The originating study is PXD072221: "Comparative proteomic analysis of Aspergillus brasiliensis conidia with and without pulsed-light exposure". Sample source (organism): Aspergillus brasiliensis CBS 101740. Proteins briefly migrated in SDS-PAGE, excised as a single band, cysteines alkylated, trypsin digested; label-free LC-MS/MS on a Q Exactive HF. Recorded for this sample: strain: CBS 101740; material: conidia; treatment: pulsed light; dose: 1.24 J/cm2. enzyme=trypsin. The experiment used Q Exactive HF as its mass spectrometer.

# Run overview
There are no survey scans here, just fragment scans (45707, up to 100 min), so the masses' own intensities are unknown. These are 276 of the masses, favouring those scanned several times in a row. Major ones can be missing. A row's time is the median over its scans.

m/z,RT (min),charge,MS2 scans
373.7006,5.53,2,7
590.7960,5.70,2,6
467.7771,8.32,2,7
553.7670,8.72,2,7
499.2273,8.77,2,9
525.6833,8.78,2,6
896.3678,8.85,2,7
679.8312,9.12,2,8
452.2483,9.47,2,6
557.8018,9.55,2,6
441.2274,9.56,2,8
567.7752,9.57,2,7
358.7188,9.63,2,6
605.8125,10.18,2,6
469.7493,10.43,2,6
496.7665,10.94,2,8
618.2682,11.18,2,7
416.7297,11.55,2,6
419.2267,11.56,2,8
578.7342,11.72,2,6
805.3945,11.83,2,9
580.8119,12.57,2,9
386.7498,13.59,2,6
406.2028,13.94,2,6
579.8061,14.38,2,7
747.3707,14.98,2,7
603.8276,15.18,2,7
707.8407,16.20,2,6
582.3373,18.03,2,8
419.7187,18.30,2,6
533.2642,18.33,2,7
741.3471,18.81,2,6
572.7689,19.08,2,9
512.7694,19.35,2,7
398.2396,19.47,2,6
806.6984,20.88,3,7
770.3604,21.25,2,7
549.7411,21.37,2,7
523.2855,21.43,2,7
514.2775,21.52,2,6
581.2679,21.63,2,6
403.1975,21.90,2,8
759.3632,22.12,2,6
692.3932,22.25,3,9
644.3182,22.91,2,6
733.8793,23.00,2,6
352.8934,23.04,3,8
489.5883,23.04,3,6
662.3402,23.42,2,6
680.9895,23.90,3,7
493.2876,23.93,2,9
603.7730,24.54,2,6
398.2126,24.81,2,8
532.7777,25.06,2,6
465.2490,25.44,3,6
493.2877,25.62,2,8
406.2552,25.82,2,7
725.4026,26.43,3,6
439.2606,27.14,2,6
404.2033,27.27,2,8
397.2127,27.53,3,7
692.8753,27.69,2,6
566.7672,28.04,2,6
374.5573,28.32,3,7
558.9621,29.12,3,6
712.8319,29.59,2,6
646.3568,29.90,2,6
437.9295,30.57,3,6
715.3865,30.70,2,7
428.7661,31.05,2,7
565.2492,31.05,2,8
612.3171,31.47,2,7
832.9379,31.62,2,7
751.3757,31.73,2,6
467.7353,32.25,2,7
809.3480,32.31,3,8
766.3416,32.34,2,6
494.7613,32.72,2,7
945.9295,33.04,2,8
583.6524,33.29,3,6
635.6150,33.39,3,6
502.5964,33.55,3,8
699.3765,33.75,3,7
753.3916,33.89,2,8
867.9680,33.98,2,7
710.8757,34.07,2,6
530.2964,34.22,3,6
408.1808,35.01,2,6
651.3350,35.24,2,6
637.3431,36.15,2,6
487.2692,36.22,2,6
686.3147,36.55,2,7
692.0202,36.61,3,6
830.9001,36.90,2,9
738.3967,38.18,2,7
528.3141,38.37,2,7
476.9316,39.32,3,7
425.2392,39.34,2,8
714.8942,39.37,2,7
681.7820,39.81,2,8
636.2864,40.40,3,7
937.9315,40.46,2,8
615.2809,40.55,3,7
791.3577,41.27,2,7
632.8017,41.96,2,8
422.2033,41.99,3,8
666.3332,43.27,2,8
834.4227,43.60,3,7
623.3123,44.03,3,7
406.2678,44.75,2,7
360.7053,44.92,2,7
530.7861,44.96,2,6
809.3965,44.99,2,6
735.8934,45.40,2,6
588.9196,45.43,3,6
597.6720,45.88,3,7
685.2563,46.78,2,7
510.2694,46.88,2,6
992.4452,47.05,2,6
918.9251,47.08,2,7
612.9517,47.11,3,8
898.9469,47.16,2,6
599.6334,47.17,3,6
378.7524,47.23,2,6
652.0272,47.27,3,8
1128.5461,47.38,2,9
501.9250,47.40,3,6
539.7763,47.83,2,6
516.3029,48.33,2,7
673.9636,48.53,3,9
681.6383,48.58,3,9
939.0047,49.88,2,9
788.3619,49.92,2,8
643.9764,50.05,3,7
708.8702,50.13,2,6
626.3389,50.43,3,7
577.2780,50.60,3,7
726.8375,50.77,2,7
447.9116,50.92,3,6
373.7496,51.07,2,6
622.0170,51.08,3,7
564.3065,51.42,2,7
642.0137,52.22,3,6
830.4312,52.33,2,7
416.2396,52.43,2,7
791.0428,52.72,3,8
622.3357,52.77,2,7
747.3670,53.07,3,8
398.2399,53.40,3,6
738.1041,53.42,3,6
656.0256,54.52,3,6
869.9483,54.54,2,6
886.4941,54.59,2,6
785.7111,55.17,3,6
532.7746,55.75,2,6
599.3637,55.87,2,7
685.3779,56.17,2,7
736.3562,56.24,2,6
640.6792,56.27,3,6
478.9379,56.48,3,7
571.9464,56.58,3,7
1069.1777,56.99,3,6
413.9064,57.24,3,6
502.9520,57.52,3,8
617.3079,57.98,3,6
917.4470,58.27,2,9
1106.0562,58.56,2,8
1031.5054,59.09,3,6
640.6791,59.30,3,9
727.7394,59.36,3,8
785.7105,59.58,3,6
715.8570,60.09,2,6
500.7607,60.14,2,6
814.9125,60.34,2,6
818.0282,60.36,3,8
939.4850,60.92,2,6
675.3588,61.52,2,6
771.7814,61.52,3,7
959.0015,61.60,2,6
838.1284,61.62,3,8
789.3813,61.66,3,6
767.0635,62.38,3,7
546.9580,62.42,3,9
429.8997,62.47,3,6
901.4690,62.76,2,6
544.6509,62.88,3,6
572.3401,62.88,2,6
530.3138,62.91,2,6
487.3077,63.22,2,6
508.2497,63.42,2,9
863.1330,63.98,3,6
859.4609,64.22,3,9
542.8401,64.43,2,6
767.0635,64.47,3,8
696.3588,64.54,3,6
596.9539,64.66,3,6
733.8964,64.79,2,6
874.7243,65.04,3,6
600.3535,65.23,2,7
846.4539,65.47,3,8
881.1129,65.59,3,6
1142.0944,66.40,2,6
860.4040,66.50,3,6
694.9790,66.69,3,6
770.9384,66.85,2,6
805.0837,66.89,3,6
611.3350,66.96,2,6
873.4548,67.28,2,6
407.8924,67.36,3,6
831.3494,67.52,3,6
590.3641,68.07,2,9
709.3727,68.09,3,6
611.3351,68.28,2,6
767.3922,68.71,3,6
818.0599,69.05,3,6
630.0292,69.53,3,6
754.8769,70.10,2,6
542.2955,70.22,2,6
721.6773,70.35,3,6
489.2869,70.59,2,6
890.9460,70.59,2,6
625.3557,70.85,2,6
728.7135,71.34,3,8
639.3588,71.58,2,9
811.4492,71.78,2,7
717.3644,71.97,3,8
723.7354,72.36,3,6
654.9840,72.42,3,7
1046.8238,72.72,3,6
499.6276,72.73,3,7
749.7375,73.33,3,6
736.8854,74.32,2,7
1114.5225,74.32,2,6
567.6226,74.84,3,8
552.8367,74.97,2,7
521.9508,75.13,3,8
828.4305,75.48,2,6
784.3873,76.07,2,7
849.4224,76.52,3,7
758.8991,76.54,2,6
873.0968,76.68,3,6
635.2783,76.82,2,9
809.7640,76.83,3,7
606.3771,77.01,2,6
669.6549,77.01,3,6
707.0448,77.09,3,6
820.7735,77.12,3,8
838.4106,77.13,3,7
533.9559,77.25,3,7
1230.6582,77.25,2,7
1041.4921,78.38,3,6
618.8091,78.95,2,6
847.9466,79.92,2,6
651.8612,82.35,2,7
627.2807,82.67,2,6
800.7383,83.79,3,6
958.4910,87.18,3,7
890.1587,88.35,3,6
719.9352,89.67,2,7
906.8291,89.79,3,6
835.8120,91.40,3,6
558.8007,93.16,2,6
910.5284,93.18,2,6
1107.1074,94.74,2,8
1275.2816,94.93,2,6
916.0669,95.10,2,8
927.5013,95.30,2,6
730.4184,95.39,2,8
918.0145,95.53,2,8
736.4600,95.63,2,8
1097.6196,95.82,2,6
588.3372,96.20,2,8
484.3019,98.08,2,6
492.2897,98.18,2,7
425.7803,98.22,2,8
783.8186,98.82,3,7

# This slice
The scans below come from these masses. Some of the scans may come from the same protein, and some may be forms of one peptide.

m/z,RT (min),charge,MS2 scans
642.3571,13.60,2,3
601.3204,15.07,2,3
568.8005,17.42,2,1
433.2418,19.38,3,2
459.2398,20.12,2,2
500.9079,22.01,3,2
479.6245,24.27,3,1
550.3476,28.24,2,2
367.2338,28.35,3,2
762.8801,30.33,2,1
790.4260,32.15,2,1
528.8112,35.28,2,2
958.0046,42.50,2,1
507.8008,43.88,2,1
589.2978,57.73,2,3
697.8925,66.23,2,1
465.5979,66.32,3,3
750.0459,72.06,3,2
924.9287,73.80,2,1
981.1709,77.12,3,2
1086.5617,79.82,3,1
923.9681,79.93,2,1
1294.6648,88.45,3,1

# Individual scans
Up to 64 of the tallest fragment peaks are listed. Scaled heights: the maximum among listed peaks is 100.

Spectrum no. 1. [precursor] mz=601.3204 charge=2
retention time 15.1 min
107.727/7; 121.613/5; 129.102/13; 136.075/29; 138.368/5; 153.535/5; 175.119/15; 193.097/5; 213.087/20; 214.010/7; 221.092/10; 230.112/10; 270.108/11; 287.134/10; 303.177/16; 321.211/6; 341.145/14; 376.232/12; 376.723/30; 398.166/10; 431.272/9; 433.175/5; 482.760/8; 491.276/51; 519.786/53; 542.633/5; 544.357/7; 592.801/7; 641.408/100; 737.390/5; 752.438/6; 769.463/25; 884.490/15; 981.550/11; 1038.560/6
Peak annotations:
  175.119 y1 +R
  303.177 y3 +GA
  431.272 y4 +K
  544.357 y5 +L
  641.408 y6 +P
  321.211 y6 2+
  769.463 y7 +Q
  884.490 y8 +D
  981.550 y9 +P
  491.276 y9 2+
  1038.560 y10 +G
  519.786 y10 2+
  221.092 b2 +YG
  433.175 b4 +PD
  752.438 y7-NH3
  376.723 y7-NH3 2+
  482.760 y9-NH3 2+
  193.097 a2
  592.801 p-NH3 2+
  213.087 internal PD
  270.108 internal GPD
  341.145 internal PDQ
  398.166 internal GPDQ
  136.075 imm(Y)
Top candidate: YGPDQPLKGAR
Conf.: 99%

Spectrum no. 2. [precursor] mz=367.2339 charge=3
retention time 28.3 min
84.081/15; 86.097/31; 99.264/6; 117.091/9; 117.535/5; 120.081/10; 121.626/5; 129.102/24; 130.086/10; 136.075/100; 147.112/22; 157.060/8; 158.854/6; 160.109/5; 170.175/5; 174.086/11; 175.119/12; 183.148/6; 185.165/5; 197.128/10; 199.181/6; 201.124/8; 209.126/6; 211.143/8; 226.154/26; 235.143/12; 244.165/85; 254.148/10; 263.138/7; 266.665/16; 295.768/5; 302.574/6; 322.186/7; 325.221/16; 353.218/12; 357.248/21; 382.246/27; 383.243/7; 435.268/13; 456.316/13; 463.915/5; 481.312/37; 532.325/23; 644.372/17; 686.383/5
Peak annotations:
  147.112 y1 +K
  244.165 y2 +P
  357.248 y3 +L
  456.316 y4 +V
  226.154 b2 +KP
  325.221 b3 +V
  382.246 b4 +G
  481.312 b5 +V
  644.372 b6 +Y
  129.102 y1-H2O
  130.086 y1-NH3
  209.126 b2-NH3
  183.148 internal LP-CO
  197.128 internal PV
  211.143 internal LP
  235.143 internal VY-CO
  254.148 internal PVG
  263.138 internal VY
  353.218 internal PVGV
  84.081 imm(K-NH3)
  86.097 imm(L/I)
  136.075 imm(Y)
Top candidate: KPVGVYVLPK
Conf.: 99%

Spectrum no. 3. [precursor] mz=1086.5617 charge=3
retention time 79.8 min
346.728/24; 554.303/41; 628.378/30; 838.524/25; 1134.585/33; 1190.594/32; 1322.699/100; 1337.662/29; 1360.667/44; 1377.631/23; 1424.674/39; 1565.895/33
Peak annotations:
  1190.594 y11
  1337.662 y12 +F
  1424.674 y13 +S
  628.378 b6
  838.524 b8 +PL
  1322.699 b14
Top candidate: VTTVARPLSGPAGDPTLAQSFDQEAAAVLM(ox)AR selected as M+1
Conf.: 60%
Other candidates: anything else [40%]

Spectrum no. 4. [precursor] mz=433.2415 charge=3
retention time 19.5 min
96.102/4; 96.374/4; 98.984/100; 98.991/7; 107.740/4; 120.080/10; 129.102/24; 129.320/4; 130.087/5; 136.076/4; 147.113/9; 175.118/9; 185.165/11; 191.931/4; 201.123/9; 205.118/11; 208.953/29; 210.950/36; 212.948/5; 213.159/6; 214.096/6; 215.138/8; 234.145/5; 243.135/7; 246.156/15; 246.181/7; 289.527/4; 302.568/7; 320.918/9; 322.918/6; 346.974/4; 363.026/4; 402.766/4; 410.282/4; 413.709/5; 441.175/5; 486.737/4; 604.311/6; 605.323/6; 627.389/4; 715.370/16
Peak annotations:
  175.118 y1 +R
  246.156 y2 +A
  715.370 y6
  486.737 y8 2+ +EQ
  213.159 b2 +VL
  413.709 y7-NH3 2+
  185.165 a2
Top candidate: VLLEQPKEDAR
Conf.: 98%

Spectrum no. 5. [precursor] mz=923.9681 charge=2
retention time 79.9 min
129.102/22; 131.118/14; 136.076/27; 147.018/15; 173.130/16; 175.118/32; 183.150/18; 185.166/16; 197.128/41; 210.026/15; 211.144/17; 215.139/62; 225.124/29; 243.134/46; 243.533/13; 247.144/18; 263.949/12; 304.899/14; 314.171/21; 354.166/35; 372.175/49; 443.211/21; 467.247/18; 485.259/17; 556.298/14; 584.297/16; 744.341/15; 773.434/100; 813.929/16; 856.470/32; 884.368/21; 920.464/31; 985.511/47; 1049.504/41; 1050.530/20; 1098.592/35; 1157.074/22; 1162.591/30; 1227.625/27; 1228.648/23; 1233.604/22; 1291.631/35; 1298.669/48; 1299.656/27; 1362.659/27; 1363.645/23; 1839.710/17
Peak annotations:
  175.118 y1 +R
  773.434 y7
  920.464 y8 +M(ox)
  1049.504 y9 +E
  1162.591 y10 +I
  1291.631 y11 +E
  1362.659 y12 +A
  243.134 b2 +EI
  372.175 b3 +E
  485.259 b4 +L
  556.298 b5 +A
  856.470 y8-CH4SO
  985.511 y9-CH4SO
  1098.592 y10-CH4SO
  1298.669 y12-CH4SO
  225.124 b2-H2O
  354.166 b3-H2O
  467.247 b4-H2O
  215.139 a2
  314.171 internal ELA
  443.211 internal ELAE
Top candidate: EIELAEIEM(ox)PGLMSIR
Conf.: 99%

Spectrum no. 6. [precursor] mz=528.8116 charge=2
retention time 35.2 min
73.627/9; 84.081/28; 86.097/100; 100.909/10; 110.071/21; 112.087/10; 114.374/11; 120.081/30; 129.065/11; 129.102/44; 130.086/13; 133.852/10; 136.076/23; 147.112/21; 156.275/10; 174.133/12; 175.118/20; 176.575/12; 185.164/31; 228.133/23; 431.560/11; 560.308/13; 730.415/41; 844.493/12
Peak annotations:
  175.118 y1 +R
  560.308 y5
  730.415 y7 +AV
  129.065 b2 +GA
  228.133 b3 +V
  86.097 imm(L/I)
  112.087 imm(R-NH3)
Top candidate: GAVVAVASLNR
Conf.: 99%

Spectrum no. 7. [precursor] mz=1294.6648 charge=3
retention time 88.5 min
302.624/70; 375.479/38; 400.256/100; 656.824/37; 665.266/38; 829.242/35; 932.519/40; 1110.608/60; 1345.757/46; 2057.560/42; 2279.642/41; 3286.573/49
Peak annotations:
  400.256 y4
  932.519 y17 2+
  1110.608 y20 2+ +WAV
Top candidate: LISNDGSEM(ox)EVNELLWAVGRLPEVEDLNLDIPGVK selected as M+2
Conf.: 55%
Other candidates: anything else [45%]

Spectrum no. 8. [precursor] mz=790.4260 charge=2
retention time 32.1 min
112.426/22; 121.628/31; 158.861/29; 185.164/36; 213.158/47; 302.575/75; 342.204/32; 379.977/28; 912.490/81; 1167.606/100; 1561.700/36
Peak annotations:
  912.490 y8
  1167.606 y11 +PSA
  213.158 b2 +VI
  342.204 b3 +E
  185.164 a2
Top candidate: VIEAPSAPVSQTPQR
Conf.: 90%

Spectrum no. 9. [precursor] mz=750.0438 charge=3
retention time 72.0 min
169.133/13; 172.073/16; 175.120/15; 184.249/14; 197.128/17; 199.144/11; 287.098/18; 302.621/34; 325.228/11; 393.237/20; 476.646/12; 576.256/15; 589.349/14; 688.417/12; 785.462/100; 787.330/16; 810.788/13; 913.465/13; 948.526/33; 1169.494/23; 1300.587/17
Peak annotations:
  175.120 y1 +R
  589.349 y5
  688.417 y6 +V
  785.462 y7 +P
  393.237 y7 2+
  948.526 y8 +Y
  1300.587 b12
  1169.494 b11-H2O
  169.133 internal PV-CO
  197.128 internal PV
Top candidate: TGDVRPDEDTTLYPVMLGLR
Conf.: 90%

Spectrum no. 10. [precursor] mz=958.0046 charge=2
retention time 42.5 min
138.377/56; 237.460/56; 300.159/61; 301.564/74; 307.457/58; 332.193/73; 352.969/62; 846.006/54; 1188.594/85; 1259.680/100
Peak annotations:
  332.193 y3 +NAK
  1259.680 y11
  300.159 b3 +ALD
Top candidate: ALDEQVALQHLEHVNAK
Conf.: 60%
Other candidates: anything else [40%]

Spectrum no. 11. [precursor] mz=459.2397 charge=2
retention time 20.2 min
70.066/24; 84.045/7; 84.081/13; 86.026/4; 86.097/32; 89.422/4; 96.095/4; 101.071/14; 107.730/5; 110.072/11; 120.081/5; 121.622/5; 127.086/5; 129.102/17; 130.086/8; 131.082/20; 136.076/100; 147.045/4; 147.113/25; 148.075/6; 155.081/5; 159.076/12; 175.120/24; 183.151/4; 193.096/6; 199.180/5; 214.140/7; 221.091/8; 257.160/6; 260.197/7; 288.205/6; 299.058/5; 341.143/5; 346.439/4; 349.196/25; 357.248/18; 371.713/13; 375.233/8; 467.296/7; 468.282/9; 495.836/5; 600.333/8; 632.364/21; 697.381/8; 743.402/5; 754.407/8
Against scan 1, the neutral mass is about 284.16 Da lighter. Shared peaks include that scan's b2. Moved by the same mass: that scan's y4 to 147.113 (y1 here), y5 to 260.197 (y2 here), y6 to 357.248 (y3 here), y8 to 600.333 (y5 here), y9 to 697.381 (y6 here).
Peak annotations:
  147.113 y1 +K
  260.197 y2 +L
  357.248 y3 +P
  600.333 y5 +DQ
  697.381 y6 +P
  349.196 y6 2+
  754.407 y7 +G
  221.091 b2 +YG
  129.102 y1-H2O
  130.086 y1-NH3
  467.296 y4-H2O
  468.282 y4-NH3
  193.096 a2
  127.086 internal GP-CO
  155.081 internal GP
  341.143 internal PDQ
  70.066 imm(P)
  84.045 imm(Q-NH3)
  84.081 imm(K-NH3)
  86.097 imm(L/I)
  101.071 imm(Q)
  136.076 imm(Y)
Top candidate: YGPDQPLK
Conf.: 99%

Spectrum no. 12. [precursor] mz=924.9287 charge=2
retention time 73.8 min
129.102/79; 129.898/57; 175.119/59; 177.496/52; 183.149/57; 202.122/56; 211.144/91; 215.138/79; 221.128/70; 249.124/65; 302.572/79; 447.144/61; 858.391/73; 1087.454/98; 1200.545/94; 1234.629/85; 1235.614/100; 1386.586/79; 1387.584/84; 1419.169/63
Peak annotations:
  175.119 y1 +R
  858.391 y7
  1087.454 y9 +ND
  1200.545 y10 +L
  1386.586 y12 +GE
  215.138 b2 +LT
  1387.584 y12 isotope
Top candidate: LTFTGELNDNMAGFYR
Conf.: 90%

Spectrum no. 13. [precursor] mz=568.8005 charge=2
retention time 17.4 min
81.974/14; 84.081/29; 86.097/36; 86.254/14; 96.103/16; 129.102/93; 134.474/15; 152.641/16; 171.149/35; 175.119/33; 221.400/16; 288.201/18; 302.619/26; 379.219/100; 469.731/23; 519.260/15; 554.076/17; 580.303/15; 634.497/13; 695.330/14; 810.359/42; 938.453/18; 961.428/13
Peak annotations:
  175.119 y1 +R
  288.201 y2 +L
  580.303 y4 +YE
  695.330 y5 +D
  810.359 y6 +D
  938.453 y7 +K
  469.731 y7 2+
  519.260 y8 2+ +V
  171.149 a2
  84.081 imm(K-NH3)
  86.097 imm(L/I)
Top candidate: VVKDDYELR
Conf.: 99%

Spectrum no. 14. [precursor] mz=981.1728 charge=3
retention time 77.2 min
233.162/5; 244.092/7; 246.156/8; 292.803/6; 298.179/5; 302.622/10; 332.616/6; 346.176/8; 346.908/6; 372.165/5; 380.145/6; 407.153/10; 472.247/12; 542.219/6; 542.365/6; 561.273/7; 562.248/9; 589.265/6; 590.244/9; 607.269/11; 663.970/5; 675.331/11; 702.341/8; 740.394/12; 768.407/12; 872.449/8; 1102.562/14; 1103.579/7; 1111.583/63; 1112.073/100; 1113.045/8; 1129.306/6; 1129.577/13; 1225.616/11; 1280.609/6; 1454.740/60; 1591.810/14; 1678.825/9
Peak annotations:
  246.156 y2 +AR
  472.247 y4 +PE
  702.341 y6 +TE
  872.449 y8 +GL
  1129.577 y11 +GTV
  1454.740 y14 +PEV
  1591.810 y15 +H
  1678.825 y16 +S
  1111.583 y21 2+
  607.269 b5
  1102.562 y21-H2O 2+
  346.176 b3-H2O
  589.265 b5-H2O
  590.244 b5-NH3
  1112.073 b21-NH3 2+
  244.092 internal EN
  372.165 internal FSH
  380.145 internal SYE
  407.153 internal YEN
Top candidate: LSYENIPTVVFSHPEVGTVGLTEPEAR
Conf.: 90%

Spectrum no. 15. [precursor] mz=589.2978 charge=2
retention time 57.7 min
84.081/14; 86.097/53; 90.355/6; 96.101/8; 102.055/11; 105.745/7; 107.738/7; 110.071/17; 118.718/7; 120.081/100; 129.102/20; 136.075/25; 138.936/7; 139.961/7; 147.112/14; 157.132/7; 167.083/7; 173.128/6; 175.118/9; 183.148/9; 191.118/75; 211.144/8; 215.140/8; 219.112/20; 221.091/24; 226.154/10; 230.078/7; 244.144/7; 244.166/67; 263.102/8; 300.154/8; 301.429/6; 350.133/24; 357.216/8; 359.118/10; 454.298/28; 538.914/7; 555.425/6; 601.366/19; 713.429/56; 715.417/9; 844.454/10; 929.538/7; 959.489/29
Peak annotations:
  147.112 y1 +K
  244.166 y2 +P
  454.298 y4 +PL
  601.366 y5 +F
  844.454 y7 +NE
  959.489 y8 +D
  219.112 b2 +AF
  129.102 y1-H2O
  226.154 y2-H2O
  191.118 a2
  183.148 internal PL-CO
  211.144 internal PL
  230.078 internal DN
  263.102 internal FD
  359.118 internal DNE
  84.081 imm(K-NH3)
  86.097 imm(L/I)
  102.055 imm(E)
  120.081 imm(F)
Top candidate: AFDNEFPLPK
Conf.: 99%

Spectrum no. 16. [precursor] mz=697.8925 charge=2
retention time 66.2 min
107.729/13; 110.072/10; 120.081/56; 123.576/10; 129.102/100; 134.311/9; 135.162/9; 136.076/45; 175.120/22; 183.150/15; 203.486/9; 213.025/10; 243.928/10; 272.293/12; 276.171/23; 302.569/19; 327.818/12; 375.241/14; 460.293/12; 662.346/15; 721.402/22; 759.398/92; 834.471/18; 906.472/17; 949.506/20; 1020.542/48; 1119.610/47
Peak annotations:
  175.120 y1 +R
  721.402 y7
  834.471 y8 +I
  949.506 y9 +D
  1020.542 y10 +A
  1119.610 y11 +V
  276.171 b2 +FK
  375.241 b3 +V
  120.081 imm(F)
Top candidate: FKVADISLAAFGR
Conf.: 99%

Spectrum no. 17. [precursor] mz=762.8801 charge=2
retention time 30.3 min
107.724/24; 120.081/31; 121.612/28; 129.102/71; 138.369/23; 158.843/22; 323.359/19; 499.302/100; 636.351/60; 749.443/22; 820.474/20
Peak annotations:
  499.302 y4
  636.351 y5 +H
  749.443 y6 +I
  820.474 y7 +A
  120.081 imm(F)
Top candidate: FAAGDENAIHPNIR
Conf.: 90%

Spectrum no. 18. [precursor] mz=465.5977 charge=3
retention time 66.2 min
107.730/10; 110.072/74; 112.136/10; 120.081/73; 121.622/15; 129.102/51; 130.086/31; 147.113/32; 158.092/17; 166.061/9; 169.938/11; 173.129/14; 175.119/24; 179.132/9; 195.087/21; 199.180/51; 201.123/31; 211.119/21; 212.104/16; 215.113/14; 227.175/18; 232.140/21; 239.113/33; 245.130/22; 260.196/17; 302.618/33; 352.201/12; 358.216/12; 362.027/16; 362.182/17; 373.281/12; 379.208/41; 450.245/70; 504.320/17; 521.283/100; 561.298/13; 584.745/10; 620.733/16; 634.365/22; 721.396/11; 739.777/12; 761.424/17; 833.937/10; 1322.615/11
Peak annotations:
  175.119 y1 +R
  232.140 y2 +G
  379.208 y3 +F
  450.245 y4 +A
  521.283 y5 +A
  634.365 y6 +L
  721.396 y7 +S
  561.298 b5
  761.424 b7 +IS
  158.092 y1-NH3
  215.113 y2-NH3
  362.182 y3-NH3
  352.201 y7-H2O 2+
  358.216 b3-NH3
  173.129 internal IS-CO
  201.123 internal IS
  120.081 imm(F)
Top candidate: FKVADISLAAFGR
Conf.: 98%

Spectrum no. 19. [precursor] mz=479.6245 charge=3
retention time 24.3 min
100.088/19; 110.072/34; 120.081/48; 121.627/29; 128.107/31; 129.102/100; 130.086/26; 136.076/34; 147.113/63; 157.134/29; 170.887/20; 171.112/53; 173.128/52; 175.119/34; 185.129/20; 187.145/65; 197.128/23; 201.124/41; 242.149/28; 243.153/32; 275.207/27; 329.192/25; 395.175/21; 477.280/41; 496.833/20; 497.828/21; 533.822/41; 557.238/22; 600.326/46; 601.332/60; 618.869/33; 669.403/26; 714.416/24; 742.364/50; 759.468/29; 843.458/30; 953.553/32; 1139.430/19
Peak annotations:
  147.113 y1 +K
  275.207 y2 +K
  759.468 y7
  953.553 y9 +GH
  477.280 y9 2+
  533.822 y10 2+ +I
  618.869 y12 2+ +GL
  669.403 y13 2+ +T
  201.124 b2 +VT
  129.102 y1-H2O
  130.086 y1-NH3
  173.128 a2
  110.072 imm(H)
Top candidate: VTGLIGHAVSLNKK
Conf.: 99%

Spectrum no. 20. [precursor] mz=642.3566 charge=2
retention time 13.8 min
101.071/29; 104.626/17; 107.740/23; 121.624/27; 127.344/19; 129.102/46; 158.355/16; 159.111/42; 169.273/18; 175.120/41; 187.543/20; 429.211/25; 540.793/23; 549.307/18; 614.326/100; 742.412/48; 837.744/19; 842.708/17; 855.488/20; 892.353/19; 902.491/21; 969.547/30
Peak annotations:
  175.120 y1 +R
  614.326 y5
  742.412 y6 +K
  969.547 y8 +NI
  549.307 y9 2+ +Q
  429.211 b4
  540.793 y9-NH3 2+
  159.111 a2
  101.071 imm(Q)
Top candidate: SVQNIKPQVDR
Conf.: 99%

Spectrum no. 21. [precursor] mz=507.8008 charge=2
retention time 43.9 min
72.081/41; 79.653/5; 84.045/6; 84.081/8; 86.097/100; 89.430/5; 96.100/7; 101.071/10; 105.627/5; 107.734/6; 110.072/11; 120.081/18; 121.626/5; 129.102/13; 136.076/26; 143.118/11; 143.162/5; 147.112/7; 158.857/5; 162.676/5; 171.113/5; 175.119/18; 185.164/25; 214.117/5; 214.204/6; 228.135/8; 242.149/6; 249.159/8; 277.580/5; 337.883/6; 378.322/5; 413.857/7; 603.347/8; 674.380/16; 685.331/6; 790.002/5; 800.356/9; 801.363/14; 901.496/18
Peak annotations:
  175.119 y1 +R
  603.347 y5
  674.380 y6 +A
  901.496 y9 +GGI
  171.113 b2 +IG
  228.135 b3 +G
  143.118 a2
  242.149 internal GIA
  72.081 imm(V)
  84.045 imm(E-H2O)
  86.097 imm(L/I)
Top candidate: IGGIALSEVR
Conf.: 99%

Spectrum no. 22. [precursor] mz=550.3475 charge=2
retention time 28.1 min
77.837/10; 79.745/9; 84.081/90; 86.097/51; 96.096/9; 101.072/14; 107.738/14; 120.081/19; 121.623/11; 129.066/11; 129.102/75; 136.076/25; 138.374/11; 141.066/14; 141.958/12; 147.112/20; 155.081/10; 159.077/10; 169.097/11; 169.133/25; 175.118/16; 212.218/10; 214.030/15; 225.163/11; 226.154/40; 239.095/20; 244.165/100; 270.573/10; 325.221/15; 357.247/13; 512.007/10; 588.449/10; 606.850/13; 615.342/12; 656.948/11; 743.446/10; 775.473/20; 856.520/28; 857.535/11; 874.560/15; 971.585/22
Same neutral mass as scan 2, at another charge and at about the same time. The peaks in common include scan 2's b2, b3, y1, y2 and y3.
Peak annotations:
  147.112 y1 +K
  244.165 y2 +P
  357.247 y3 +L
  775.473 y7
  971.585 y9 +PV
  226.154 b2 +KP
  325.221 b3 +V
  743.446 b7
  856.520 b8 +L
  129.102 y1-H2O
  84.081 imm(K-NH3)
  86.097 imm(L/I)
  136.076 imm(Y)
Top candidate: KPVGVYVLPK
Conf.: 99%

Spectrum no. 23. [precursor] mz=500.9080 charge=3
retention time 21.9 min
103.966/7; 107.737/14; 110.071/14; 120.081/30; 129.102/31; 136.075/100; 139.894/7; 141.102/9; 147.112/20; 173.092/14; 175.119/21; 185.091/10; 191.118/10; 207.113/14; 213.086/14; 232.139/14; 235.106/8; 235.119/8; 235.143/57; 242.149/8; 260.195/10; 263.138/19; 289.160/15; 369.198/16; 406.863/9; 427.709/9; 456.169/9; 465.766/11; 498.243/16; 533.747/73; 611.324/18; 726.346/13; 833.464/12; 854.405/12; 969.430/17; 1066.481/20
Peak annotations:
  175.119 y1 +R
  232.139 y2 +G
  369.198 y3 +H
  498.243 y4 +E
  611.324 y5 +I
  726.346 y6 +D
  854.405 y7 +Q
  427.709 y7 2+
  969.430 y8 +D
  1066.481 y9 +P
  533.747 y9 2+
  263.138 b2 +VY
  235.143 a2
  173.092 internal AT
  185.091 internal PD-CO
  207.113 internal YA-CO
  213.086 internal PD
  235.106 internal YA
  456.169 internal PDQD
  110.071 imm(H)
  136.075 imm(Y)
Top candidate: VYATPDQDIEHGR
Conf.: 99%

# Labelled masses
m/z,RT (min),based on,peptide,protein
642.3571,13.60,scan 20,SVQNIKPQVDR,Adenosylhomocysteinase (A0A1L9UR08)
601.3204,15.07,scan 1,YGPDQPLKGAR,Adenosylhomocysteinase (A0A1L9UR08)
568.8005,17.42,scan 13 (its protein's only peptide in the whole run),VVKDDYELR,Xaa-Pro aminopeptidase (A0A1L9URA7) (rests on one peptide)
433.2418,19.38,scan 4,VLLEQPKEDAR,Protein transport protein SEC23 (A0A1L9UTT4)
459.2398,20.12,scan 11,YGPDQPLK,Adenosylhomocysteinase (A0A1L9UR08)
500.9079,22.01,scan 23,VYATPDQDIEHGR,Aminopeptidase (A0A1L9UHS6)
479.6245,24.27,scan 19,VTGLIGHAVSLNKK,Protein transport protein SEC23 (A0A1L9UTT4)
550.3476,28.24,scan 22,KPVGVYVLPK,Adenosylhomocysteinase (A0A1L9UR08)
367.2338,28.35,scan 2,KPVGVYVLPK,Adenosylhomocysteinase (A0A1L9UR08)
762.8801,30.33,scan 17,FAAGDENAIHPNIR,Aminopeptidase (A0A1L9UHS6)
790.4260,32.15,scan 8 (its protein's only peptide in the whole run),VIEAPSAPVSQTPQR,Uncharacterized protein (A0A1L9UCE9) (rests on one peptide)
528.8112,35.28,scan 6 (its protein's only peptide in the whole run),GAVVAVASLNR,SUI1 domain-containing protein (A0A1L9UPN3) (rests on one peptide)
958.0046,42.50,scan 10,ALDEQVALQHLEHVNAK (uncertain),"Adenosylhomocysteinase (A0A1L9UR08), if the peptide is right"
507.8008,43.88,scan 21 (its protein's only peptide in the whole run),IGGIALSEVR,NADP-dependent oxidoreductase domain-containing protein (A0A1L9UHT0) (rests on one peptide)
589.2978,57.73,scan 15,AFDNEFPLPK,Aminopeptidase (A0A1L9UHS6)
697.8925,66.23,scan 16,FKVADISLAAFGR,Adenosylhomocysteinase (A0A1L9UR08)
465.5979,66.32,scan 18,FKVADISLAAFGR,Adenosylhomocysteinase (A0A1L9UR08)
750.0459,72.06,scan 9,TGDVRPDEDTTLYPVMLGLR,Aminopeptidase (A0A1L9UHS6)
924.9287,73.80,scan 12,LTFTGELNDNMAGFYR,Aminopeptidase (A0A1L9UHS6)
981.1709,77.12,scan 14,LSYENIPTVVFSHPEVGTVGLTEPEAR,Glutathione reductase (A0A1L9U9Z1)
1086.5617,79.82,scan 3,VTTVARPLSGPAGDPTLAQSFDQEAAAVLM(ox)AR selected as M+1 (uncertain),"Protein transport protein SEC23 (A0A1L9UTT4), if the peptide is right"
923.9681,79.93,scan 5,EIELAEIEM(ox)PGLMSIR,Adenosylhomocysteinase (A0A1L9UR08)
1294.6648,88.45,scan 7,LISNDGSEM(ox)EVNELLWAVGRLPEVEDLNLDIPGVK selected as M+2 (uncertain),"Glutathione reductase (A0A1L9U9Z1), if the peptide is right"

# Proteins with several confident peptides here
- Scans 1, 2, 5, 11, 16, 18, 20 and 22: 6 peptides of Adenosylhomocysteinase (ASPBRDRAFT_523937, A0A1L9UR08). These scans cover residues 8-20, 22-37, 40-50, 320-330 and 396-405 of its 449 residues. Scan 10 may belong here too.
- Scans 4 and 19: 2 peptides of Protein transport protein SEC23 (ASPBRDRAFT_118387, A0A1L9UTT4). These scans cover residues 417-430 and 686-696 of its 761 residues. Scan 3 may belong here too.
- Scans 9, 12, 15, 17 and 23: 5 peptides of Aminopeptidase (ASPBRDRAFT_55767, A0A1L9UHS6). These scans cover residues 115-130, 234-246, 262-271, 494-513 and 694-707 of its 881 residues.